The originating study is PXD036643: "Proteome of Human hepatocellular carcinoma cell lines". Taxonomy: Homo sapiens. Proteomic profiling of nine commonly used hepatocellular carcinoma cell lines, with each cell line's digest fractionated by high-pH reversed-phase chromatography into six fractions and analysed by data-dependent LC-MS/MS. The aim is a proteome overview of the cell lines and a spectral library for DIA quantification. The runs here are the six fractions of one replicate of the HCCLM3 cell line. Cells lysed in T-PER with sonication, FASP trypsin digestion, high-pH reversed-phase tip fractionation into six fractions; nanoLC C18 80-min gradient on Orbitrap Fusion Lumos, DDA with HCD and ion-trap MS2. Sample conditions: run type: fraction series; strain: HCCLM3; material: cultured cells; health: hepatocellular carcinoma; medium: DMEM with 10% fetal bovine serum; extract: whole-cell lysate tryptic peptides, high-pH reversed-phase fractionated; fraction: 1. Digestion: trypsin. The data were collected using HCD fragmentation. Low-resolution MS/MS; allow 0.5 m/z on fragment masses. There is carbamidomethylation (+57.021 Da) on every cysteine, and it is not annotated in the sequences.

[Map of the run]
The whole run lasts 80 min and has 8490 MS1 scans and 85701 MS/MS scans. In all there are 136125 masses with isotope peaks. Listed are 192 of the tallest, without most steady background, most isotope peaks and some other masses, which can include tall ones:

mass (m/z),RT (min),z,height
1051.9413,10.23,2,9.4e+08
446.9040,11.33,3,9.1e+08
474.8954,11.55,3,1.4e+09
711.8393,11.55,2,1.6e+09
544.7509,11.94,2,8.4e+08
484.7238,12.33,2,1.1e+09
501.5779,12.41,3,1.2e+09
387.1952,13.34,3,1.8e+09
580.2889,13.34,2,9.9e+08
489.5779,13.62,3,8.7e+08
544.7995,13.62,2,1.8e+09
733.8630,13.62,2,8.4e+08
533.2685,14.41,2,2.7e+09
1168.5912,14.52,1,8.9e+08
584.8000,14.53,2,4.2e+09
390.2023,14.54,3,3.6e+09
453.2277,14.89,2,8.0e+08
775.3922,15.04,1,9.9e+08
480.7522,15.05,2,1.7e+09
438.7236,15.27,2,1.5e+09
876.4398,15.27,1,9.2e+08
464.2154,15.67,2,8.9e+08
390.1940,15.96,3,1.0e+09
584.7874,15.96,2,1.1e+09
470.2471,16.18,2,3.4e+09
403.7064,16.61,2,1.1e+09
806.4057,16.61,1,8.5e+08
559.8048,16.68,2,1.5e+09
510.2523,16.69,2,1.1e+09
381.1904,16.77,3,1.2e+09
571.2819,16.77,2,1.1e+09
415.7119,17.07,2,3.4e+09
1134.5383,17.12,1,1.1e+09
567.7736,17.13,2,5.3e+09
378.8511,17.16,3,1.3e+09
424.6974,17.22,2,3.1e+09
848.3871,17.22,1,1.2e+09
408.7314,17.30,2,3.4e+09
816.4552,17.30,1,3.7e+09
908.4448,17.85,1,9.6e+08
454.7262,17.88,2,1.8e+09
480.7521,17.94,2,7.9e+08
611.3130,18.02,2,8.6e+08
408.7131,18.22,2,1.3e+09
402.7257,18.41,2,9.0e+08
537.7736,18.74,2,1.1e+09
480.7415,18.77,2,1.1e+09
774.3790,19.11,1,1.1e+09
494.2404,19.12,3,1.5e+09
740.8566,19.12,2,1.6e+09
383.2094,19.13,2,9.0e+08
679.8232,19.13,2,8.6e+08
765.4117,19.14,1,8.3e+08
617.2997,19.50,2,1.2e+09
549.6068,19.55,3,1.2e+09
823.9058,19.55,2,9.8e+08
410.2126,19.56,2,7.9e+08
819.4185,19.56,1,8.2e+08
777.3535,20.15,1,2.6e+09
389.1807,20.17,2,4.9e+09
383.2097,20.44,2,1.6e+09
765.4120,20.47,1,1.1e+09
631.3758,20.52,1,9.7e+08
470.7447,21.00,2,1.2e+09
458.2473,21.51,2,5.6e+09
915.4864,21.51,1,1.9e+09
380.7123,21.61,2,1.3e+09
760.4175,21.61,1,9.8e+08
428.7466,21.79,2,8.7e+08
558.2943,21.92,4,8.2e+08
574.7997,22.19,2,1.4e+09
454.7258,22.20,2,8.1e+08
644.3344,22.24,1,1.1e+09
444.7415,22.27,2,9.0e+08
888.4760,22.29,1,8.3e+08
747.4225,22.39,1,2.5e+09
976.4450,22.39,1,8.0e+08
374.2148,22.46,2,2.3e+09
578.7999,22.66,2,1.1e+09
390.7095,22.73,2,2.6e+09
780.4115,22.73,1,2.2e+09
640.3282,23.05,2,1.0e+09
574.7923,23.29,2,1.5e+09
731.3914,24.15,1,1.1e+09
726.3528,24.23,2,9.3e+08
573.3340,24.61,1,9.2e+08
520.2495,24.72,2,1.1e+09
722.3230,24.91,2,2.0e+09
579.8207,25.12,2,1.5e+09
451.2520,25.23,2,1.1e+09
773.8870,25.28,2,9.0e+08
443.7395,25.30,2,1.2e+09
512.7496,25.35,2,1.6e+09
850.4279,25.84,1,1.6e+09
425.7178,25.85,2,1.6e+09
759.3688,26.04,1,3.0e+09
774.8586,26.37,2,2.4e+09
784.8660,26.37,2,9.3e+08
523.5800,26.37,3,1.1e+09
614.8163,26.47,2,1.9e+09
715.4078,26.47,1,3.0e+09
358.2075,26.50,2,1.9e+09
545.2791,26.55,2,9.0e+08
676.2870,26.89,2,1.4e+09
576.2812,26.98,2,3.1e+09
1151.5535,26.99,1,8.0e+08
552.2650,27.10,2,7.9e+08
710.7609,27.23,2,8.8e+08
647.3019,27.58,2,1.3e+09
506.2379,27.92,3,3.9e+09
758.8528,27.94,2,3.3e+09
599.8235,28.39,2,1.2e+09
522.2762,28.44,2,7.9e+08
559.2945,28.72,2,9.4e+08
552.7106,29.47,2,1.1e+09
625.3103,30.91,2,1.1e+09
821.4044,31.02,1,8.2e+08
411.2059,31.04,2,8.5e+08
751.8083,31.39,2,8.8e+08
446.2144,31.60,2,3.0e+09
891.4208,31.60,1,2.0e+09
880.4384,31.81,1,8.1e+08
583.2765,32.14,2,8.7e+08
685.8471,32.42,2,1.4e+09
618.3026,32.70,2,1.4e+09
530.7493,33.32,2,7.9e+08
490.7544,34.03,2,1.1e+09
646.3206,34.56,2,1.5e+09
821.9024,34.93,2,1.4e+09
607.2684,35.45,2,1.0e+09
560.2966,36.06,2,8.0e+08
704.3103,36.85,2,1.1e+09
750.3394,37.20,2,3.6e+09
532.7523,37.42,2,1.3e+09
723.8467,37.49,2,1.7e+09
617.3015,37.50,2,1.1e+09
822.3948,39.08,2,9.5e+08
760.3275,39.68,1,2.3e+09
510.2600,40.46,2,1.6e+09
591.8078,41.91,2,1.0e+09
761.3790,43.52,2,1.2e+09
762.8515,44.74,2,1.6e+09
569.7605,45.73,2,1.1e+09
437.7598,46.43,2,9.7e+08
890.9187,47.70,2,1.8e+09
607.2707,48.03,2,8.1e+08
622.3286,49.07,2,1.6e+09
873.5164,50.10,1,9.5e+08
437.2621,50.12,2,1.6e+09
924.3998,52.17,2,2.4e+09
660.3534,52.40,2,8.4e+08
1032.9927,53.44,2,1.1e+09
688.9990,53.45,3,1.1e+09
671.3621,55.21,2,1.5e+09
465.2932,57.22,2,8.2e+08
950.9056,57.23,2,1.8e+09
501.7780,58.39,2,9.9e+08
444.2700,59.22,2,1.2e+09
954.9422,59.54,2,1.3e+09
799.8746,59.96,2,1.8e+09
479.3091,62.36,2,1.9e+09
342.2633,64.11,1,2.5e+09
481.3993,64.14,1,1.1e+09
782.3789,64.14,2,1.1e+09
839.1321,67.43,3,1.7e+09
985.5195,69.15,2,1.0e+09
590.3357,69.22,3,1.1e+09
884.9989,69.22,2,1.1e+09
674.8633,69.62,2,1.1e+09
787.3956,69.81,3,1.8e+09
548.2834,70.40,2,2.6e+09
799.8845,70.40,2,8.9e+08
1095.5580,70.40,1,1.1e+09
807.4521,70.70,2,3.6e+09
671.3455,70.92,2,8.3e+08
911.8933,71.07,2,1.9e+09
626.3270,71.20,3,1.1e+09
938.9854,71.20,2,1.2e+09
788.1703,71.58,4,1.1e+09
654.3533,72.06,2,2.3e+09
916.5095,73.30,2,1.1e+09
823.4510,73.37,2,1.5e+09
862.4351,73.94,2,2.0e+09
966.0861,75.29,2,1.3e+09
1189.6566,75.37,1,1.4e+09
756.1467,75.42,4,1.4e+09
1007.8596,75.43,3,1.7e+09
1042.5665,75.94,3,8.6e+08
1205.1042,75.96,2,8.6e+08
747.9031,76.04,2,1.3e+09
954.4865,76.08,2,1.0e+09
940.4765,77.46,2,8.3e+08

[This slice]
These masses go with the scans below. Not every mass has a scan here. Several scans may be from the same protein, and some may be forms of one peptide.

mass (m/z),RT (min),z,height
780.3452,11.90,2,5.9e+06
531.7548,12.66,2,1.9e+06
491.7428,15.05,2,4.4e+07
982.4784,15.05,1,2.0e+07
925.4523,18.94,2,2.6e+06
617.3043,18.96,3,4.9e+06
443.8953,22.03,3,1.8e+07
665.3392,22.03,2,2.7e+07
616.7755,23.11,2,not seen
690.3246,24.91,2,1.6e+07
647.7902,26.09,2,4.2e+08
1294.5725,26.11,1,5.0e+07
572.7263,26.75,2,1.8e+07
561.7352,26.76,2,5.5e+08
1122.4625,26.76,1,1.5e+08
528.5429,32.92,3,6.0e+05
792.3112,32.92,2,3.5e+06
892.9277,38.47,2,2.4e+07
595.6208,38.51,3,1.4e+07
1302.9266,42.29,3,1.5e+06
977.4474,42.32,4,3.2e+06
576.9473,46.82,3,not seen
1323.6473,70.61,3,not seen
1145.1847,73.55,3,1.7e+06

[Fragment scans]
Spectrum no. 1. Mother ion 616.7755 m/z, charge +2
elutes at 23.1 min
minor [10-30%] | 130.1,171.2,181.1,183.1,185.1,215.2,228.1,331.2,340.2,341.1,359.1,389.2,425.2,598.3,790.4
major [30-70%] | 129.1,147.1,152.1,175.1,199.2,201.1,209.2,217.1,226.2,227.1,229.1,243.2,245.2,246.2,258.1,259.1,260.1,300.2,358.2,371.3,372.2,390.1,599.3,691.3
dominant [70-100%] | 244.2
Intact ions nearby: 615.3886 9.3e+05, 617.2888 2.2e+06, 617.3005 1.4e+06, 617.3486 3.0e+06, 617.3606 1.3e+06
Peptide call: EPSEVDMNSPK
Estimated confidence: 0.99
Also possible: none close
From: Nucleolar RNA helicase 2 (DDX21, Q9NR30)
Fragment annotation: y1-H2O 129.1; y1 147.1; a2 199.2; b2-H2O 209.2; y2-H2O 226.2; b2 227.1; y2 244.2; y3 331.2; b4-H2O 425.2; y6 691.3; y7 790.4

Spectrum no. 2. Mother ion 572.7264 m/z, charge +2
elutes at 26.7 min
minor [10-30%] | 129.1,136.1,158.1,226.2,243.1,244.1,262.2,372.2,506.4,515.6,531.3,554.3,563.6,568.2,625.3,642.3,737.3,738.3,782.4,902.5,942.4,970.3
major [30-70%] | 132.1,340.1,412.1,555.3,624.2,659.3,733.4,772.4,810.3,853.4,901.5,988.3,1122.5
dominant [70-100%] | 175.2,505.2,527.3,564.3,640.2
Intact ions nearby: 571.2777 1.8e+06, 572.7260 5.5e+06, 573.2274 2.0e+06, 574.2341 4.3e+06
Peptide call: NCDLDVACR with a sodium ion in place of a proton (+21.982 Da) (unlocalised)
Estimated confidence: 0.90
Also possible: none close
From: Aldehyde dehydrogenase, dimeric NADP-preferring (ALDH3A1, P30838)
Fragment annotation: y1-NH3 158.1; y1 175.2; b3 412.1; y4 505.2; y4 iso1 506.4; y8 2+ 515.6; prec-H2O 2+ 563.6; b5 640.2; y6 733.4; b7 810.3; a8 942.4; b8 970.3

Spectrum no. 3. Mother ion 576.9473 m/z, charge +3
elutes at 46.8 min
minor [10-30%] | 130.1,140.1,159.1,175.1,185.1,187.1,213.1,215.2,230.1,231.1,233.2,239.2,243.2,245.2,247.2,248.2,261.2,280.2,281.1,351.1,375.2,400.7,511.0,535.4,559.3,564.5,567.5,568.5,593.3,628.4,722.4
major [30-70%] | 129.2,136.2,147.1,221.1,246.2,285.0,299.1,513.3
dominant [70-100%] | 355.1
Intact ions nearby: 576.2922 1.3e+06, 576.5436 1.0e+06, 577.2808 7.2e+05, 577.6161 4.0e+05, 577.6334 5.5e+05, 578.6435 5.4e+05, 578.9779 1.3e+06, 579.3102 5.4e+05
Peptide call: ETLEEYNKEFAEVK
Estimated confidence: 0.99
Also possible: none close
From: Homeobox protein cut-like 1 (CUX1, P39880)
Fragment annotation: y1-H2O 129.2; Imm-Y 136.2; y1 147.1; b2-H2O 213.1; b2 231.1; y2 246.2; y3 375.2; y9 2+ 564.5; y5 593.3; y6 722.4

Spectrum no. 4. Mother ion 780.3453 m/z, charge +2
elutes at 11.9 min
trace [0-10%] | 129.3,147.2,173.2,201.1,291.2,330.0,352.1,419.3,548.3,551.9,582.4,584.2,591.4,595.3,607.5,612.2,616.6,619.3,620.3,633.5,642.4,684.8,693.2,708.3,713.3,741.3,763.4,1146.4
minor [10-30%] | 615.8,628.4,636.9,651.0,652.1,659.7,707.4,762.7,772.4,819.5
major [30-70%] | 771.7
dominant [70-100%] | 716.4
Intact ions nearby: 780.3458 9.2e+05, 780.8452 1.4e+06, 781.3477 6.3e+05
Peptide call: EAEMEEHREHIK with a sodium ion in place of a proton (+21.982 Da) (unlocalised)
Estimated confidence: 0.90
Also possible: none close
From: Eukaryotic translation initiation factor 4 gamma 1 (EIF4G1, Q04637)
Fragment annotation: y1-H2O 129.3; y1 147.2; a2 173.2; b2 201.1; b3 352.1; b9 2+ 582.4; a5 584.2; b5 612.2; b10 2+ 651.0; a6 713.3; b6 741.3; prec-H2O 2+ 771.7; y6 819.5; b9-NH3 1146.4

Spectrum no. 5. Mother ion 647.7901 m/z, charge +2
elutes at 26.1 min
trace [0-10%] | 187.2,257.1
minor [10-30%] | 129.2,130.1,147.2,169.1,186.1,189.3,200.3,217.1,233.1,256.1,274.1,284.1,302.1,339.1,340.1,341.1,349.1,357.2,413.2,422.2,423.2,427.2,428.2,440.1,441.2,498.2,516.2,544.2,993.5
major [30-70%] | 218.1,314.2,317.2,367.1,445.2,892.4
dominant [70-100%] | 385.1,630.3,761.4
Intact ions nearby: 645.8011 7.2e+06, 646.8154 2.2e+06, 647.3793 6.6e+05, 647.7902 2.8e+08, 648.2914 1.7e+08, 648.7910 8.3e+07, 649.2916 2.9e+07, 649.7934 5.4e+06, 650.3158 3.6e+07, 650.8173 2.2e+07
Peptide call: EGDTMMGQQVAK
Estimated confidence: 0.99
Also possible: none close
From: Prostaglandin reductase 1 (PTGR1, Q14914)
Fragment annotation: y1-H2O 129.2; y1 147.2; b2-H2O 169.1; y2 218.1; a3 274.1; b3-H2O 284.1; b3 302.1; y3 317.2; b4-H2O 385.1; y4-H2O 427.2; y4-NH3 428.2; y4 445.2; b5-H2O 516.2; y6 630.3; y7 761.4; y8 892.4; y9 993.5

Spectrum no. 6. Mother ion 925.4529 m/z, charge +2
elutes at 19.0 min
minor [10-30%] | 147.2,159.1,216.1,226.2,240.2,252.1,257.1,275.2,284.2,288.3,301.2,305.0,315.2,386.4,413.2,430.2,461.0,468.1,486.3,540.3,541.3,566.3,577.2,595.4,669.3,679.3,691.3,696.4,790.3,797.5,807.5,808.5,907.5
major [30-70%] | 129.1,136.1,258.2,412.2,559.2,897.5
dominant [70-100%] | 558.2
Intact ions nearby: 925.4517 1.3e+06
Peptide call: EDKIHNAENIQPGEQK
Estimated confidence: 0.90
Also possible: none close
From: Eukaryotic translation initiation factor 4 gamma 1 (EIF4G1, Q04637)
Fragment annotation: y1-H2O 129.1; y1 147.2; y2-H2O 257.1; y2-NH3 258.2; y2 275.2; b4-H2O 468.1; b4 486.3; y5-H2O 540.3; y5-NH3 541.3; y5 558.2; y5 iso1 559.2; a5 595.4; y6-NH3 669.3; b7-H2O 790.3

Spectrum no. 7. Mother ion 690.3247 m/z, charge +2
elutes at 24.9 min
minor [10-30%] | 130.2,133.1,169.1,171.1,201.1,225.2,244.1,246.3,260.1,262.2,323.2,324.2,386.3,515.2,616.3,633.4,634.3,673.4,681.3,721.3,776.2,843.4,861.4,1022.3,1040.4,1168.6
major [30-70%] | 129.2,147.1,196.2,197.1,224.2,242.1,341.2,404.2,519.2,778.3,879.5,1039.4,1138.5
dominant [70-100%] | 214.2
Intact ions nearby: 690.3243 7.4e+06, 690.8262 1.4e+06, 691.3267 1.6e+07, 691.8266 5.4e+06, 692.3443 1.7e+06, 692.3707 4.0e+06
Peptide call: QLVCTGSDDGTVK
Estimated confidence: 0.99
Also possible: none close
From: U5 small nuclear ribonucleoprotein 40 kDa protein (SNRNP40, Q96DI7)
Fragment annotation: y1-H2O 129.2; y1 147.1; a2 214.2; b2-H2O 224.2; b2 242.1; y2 246.3; b3-H2O 323.2; b3-NH3 324.2; b3 341.2; y4-H2O 386.3; y4 404.2; y5 519.2; y6-H2O 616.3; y6 634.3; prec-H2O 2+ 681.3; y7 721.3; y8 778.3; b8-H2O 843.4; b8 or y9-H2O 861.4; y9 879.5; y10-NH3 1022.3; y10 1039.4; y10 iso1 1040.4; y11 1138.5

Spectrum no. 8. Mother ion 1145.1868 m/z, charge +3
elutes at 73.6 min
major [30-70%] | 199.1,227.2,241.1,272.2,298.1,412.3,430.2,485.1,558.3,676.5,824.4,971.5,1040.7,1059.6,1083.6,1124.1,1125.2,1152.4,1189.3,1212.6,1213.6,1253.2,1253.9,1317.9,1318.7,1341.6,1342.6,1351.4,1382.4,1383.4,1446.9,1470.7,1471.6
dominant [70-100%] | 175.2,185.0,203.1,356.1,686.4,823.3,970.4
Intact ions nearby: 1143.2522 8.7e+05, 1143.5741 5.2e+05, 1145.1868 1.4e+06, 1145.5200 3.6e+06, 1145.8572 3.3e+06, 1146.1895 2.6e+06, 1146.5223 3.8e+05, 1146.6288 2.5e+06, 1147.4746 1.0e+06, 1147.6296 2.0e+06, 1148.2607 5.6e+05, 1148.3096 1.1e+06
Peptide call: TTIPEEEEEEEEAAGVVVEEELFHQQGTPR, carrying a sodium ion in place of a proton (+21.982 Da) at an undetermined site
Estimated confidence: 0.90
Also possible: none close
From: Lamin-B1 (LMNB1, P20700)
Fragment annotation: y1 175.2; b2 203.1; y2 272.2; y4 430.2; y5 558.3; y6 686.4; y7 823.3; y7 iso1 824.4; y8 970.4; y19 2+ 1059.6; y9 1083.6; y20 2+ 1124.1; y10 1212.6; y10 iso1 1213.6; y22 2+ 1253.2; y23 2+ 1317.9; y11 1341.6; y11 iso1 1342.6; y24 2+ 1382.4; y25 2+ 1446.9

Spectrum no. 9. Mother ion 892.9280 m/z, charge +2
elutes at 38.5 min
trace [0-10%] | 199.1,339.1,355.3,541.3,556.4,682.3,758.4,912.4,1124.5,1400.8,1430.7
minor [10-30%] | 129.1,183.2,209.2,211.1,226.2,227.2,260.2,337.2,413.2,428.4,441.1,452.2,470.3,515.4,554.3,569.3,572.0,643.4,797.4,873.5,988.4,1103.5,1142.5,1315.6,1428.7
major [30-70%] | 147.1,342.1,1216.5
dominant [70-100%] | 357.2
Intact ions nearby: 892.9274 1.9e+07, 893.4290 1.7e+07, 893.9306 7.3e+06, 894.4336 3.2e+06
Peptide call: KPEDVLDDDDAGSAPLK
Estimated confidence: 0.99
Also possible: none close
From: Basigin (BSG, P35613)
Fragment annotation: y1-H2O 129.1; y1 147.1; b2-NH3 209.2; b2 226.2; y2 260.2; b3-H2O 337.2; b3 355.3; y3 357.2; y4 428.4; b4-H2O 452.2; b4 470.3; y5 515.4; a5 541.3; y6-H2O 554.3; b5 569.3; b10 2+ 572.0; y7 643.4; b6 682.3; y8 758.4; b7 797.4; y9 873.5; b8 912.4; y10 988.4; y11 1103.5; b10-H2O 1124.5; b10 1142.5; y12 1216.5; y13 1315.6; a14 1400.8; b14 1428.7; y14 1430.7

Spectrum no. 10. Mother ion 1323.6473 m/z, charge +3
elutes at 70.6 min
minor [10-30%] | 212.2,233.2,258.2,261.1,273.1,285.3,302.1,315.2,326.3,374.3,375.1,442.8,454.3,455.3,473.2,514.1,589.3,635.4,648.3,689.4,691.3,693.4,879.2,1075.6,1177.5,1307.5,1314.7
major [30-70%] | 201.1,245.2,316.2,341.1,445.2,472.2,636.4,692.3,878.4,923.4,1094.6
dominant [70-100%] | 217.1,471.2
Peptide call: MIAETSSGGVAANDVIVHITLHSLPFGGVGNSGMGSYHGK at M+1
Estimated confidence: 0.80
Also possible: MIAETSSGGVAAN[Deamidated]DVIVHITLHSLPFGGVGNSGMGSYHGK [0.05]
The 1 Da shift has two readings: isotope or deamidation.
From: Aldehyde dehydrogenase, dimeric NADP-preferring (ALDH3A1, P30838)
Fragment annotation (top candidate): a2 217.1; b2 245.2; b3 316.2; y3 341.1; b4 445.2; y6 648.3; y9 923.4; b12 1075.6; y11 1094.6; y23 2+ 1177.5; y14 1307.5

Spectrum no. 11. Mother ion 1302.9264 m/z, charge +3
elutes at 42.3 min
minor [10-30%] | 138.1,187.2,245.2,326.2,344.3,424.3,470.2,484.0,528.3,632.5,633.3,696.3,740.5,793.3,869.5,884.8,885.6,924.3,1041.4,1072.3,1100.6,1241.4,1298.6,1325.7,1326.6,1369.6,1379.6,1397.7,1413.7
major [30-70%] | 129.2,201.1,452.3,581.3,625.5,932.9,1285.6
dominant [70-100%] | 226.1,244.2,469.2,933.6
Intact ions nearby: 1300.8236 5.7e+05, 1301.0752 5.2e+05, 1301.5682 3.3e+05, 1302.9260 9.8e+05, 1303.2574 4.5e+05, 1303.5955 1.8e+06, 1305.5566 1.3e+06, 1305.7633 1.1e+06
Peptide call: DLDENEVERPEEENASANPPSGIEDETAEN[Deamidated]GVPKPK
Estimated confidence: 0.90
Also possible: none close
From: Pre-mRNA 3'-end-processing factor FIP1 (FIP1L1, Q6UN15)
Fragment annotation: y1-H2O 129.2; a2 201.1; y2-H2O 226.1; y2 244.2; b3-H2O 326.2; b3 344.3; y4-NH3 452.3; y4 469.2; y4 iso1 470.2; y6 625.5; y7 740.5; b13 2+ or y15 2+ 793.3; y8 869.5; y18-H2O 2+ 924.3; y18 2+ 933.6; y10 1041.4; b9 1100.6; y12 1285.6; a11 1298.6; y13-NH3 1397.7

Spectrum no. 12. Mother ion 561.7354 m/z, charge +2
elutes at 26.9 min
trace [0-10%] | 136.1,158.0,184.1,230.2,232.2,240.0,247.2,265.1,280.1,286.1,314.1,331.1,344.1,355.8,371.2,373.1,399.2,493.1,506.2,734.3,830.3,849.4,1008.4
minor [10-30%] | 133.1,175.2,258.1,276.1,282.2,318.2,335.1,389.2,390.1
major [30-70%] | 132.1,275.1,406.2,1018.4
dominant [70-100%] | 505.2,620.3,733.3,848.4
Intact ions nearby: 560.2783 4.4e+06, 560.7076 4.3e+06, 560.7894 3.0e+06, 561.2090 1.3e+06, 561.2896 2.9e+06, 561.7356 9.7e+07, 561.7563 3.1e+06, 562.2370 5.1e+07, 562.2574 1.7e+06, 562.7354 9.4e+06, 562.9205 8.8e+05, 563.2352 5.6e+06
Relative to scan 2, this peptide measures about 21.98 Da lighter. Recurring here: scan 2's y1, y4 and y6. Moved by the same mass: that scan's b3 to 390.1.
Peptide call: NCDLDVACR
Estimated confidence: 0.99
Also possible: none close
From: Aldehyde dehydrogenase, dimeric NADP-preferring (ALDH3A1, P30838)
Fragment annotation: y1-NH3 158.0; y1 175.2; a2 247.2; b2-NH3 258.1; b2 275.1; y2-NH3 318.2; y2 335.1; b3-NH3 373.1; y3-NH3 389.2; b3 390.1; y3 406.2; y4 505.2; y4 iso1 506.2; y5 620.3; y6 733.3; y6 iso1 734.3; y7-H2O 830.3; y7 848.4; y7 iso1 849.4; y8 1008.4

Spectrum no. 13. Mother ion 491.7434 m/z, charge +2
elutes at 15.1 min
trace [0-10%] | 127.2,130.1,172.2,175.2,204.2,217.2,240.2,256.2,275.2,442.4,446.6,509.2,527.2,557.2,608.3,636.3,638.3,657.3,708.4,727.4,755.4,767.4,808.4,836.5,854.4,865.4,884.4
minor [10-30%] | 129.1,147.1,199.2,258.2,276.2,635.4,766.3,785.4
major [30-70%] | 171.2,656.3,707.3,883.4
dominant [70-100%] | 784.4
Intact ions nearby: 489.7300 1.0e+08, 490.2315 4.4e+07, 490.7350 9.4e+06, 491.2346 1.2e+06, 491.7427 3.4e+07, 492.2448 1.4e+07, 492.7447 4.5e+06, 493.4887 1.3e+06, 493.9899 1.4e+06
Peptide call: VVGAVGSDEK plus a sodium ion in place of a proton (+21.982 Da), site not determined
Estimated confidence: 0.90
Also possible: none close
From: Prostaglandin reductase 1 (PTGR1, Q14914)
Fragment annotation: y1-H2O 129.1; y1 147.1; a2 171.2; b2 199.2; b3 256.2; y2-H2O 258.2; y2 276.2; y9 2+ 442.4; y5 557.2; y6-H2O 638.3; y6 656.3; y6 iso1 657.3; b8 707.3; b8 iso1 708.4; y7 727.4; y8-H2O 766.3; y8 784.4; y8 iso1 785.4; a9 808.4; b9 836.5; y9-H2O 865.4; y9 883.4; y9 iso1 884.4

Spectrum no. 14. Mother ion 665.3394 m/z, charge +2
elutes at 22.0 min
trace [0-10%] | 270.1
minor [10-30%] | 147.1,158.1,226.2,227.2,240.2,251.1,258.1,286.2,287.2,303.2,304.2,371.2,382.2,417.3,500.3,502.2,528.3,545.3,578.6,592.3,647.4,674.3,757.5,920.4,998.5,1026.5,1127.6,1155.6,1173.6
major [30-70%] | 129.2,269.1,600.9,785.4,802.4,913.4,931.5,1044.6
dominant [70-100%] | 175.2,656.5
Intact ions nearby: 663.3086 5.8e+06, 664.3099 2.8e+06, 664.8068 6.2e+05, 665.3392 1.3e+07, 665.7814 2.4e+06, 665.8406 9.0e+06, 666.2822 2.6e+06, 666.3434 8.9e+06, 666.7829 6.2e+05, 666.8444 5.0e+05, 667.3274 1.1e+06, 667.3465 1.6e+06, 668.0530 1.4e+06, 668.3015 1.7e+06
Peptide call: ERLEQEQLER
Estimated confidence: 0.99
Also possible: none close
From: Protein enabled homolog (ENAH, Q8N8S7)
Fragment annotation: y1-NH3 158.1; y1 175.2; a2 258.1; b2-NH3 269.1; b2 286.2; y2 304.2; a3 371.2; b3-NH3 382.2; y3 417.3; a4 500.3; b4 528.3; y4 545.3; y9 2+ 600.9; prec-H2O 2+ 656.5; y5 674.3; b6 785.4; y6 802.4; b7 913.4; y7 931.5; a8 998.5; b8 1026.5; y8 1044.6; a9 1127.6; b9 1155.6

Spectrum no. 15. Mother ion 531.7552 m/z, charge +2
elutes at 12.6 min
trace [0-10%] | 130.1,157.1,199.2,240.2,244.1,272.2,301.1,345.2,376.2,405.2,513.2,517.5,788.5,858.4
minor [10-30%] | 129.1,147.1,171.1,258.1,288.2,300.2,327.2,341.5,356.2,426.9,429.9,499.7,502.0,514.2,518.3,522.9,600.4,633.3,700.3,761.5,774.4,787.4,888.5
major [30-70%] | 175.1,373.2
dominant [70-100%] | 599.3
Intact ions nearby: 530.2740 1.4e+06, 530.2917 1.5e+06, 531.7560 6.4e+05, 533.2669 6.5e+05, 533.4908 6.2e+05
Peptide call: SSTSTPEPTR
Estimated confidence: 0.99
Also possible: none close
From: Protein enabled homolog (ENAH, Q8N8S7)
Fragment annotation: a2 147.1; y1 or b2 175.1; b3-H2O or y2-H2O 258.1; y5 2+ 300.2; b4-H2O 345.2; y3-NH3 356.2; y3 373.2; prec-H2O 2+ 522.9; y5 599.3; y5 iso1 600.4; y6 700.3; y7 or b8 787.4; y8 888.5

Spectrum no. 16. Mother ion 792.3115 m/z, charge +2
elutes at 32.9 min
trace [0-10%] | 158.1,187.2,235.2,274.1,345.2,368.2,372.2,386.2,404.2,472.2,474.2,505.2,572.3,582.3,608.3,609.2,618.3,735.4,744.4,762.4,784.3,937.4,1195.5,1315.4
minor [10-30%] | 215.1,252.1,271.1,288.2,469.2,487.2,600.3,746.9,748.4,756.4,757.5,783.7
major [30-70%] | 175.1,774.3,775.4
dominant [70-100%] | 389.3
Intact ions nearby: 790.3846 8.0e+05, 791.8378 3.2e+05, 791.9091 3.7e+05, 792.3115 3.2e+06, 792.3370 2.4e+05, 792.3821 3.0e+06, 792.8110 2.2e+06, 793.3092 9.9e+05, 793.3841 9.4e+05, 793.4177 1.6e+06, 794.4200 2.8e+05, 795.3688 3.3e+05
Peptide call: NHDEESLECLCR, carrying a sodium ion in place of a proton (+21.982 Da) at an undetermined site
Estimated confidence: 0.90
Also possible: none close
From: Eukaryotic translation initiation factor 4 gamma 1 (EIF4G1, Q04637) (or a close relative)
Fragment annotation: y1-NH3 158.1; y1 175.1; b2-NH3 235.2; b2 252.1; b3-NH3 372.2; b3 389.3; y7 2+ 469.2; y4 608.3; y11 2+ 735.4; prec-H2O 2+ 783.7; y7 937.4; y9 1195.5; y10-NH3 1315.4

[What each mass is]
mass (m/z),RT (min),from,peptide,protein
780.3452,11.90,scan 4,"EAEMEEHREHIK, carrying a sodium ion in place of a proton (+21.982 Da) at an undetermined site",EIF4G1
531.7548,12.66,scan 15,SSTSTPEPTR,ENAH
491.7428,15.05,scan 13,"VVGAVGSDEK and a sodium ion in place of a proton (+21.982 Da), position not fixed by the fragments",PTGR1
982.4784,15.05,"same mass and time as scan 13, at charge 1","VVGAVGSDEK, carrying a sodium ion in place of a proton (+21.982 Da) at an undetermined site",PTGR1
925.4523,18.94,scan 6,EDKIHNAENIQPGEQK,EIF4G1
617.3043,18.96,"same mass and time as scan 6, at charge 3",EDKIHNAENIQPGEQK,EIF4G1
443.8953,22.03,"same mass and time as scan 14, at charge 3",ERLEQEQLER,ENAH
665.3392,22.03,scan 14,ERLEQEQLER,ENAH
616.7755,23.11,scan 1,EPSEVDMNSPK,DDX21
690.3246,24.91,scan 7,QLVCTGSDDGTVK,SNRNP40
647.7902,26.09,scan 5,EGDTMMGQQVAK,PTGR1
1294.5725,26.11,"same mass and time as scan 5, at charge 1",EGDTMMGQQVAK,PTGR1
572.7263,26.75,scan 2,NCDLDVACR with a sodium ion in place of a proton (+21.982 Da) (unlocalised),ALDH3A1
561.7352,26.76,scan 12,NCDLDVACR,ALDH3A1
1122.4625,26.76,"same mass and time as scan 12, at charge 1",NCDLDVACR,ALDH3A1
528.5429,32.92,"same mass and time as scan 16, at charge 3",NHDEESLECLCR + a sodium ion in place of a proton (+21.982 Da) (site open),EIF4G1 (or a close relative)
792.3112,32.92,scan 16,"NHDEESLECLCR plus a sodium ion in place of a proton (+21.982 Da), site not determined",EIF4G1 (or a close relative)
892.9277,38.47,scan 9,KPEDVLDDDDAGSAPLK,BSG
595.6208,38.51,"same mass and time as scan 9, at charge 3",KPEDVLDDDDAGSAPLK,BSG
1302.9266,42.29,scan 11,DLDENEVERPEEENASANPPSGIEDETAEN[Deamidated]GVPKPK,FIP1L1
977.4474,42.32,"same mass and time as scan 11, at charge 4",DLDENEVERPEEENASANPPSGIEDETAEN[Deamidated]GVPKPK,FIP1L1
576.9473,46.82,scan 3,ETLEEYNKEFAEVK,CUX1
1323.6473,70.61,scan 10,MIAETSSGGVAANDVIVHITLHSLPFGGVGNSGMGSYHGK at M+1 (uncertain),ALDH3A1
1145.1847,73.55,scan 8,"TTIPEEEEEEEEAAGVVVEEELFHQQGTPR, carrying a sodium ion in place of a proton (+21.982 Da) at an undetermined site",LMNB1

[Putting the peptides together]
- Scans 2, 10 and 12: 2 peptides of Aldehyde dehydrogenase, dimeric NADP-preferring (ALDH3A1, P30838). These scans cover residues 222-230 and 377-416 of its 453 residues.
- Scans 4, 6 and 16: 3 peptides of Eukaryotic translation initiation factor 4 gamma 1 (EIF4G1, Q04637). These scans cover residues 578-593, 926-937 and 1008-1019 of its 1599 residues. 1 of the peptides could also come from a close relative.
- Scans 5 and 13: 2 peptides of Prostaglandin reductase 1 (PTGR1, Q14914). These scans cover residues 59-70 and 169-178 of its 329 residues.
- Scans 14 and 15: 2 peptides of Protein enabled homolog (ENAH, Q8N8S7). These scans cover residues 184-193 and 485-494 of its 591 residues.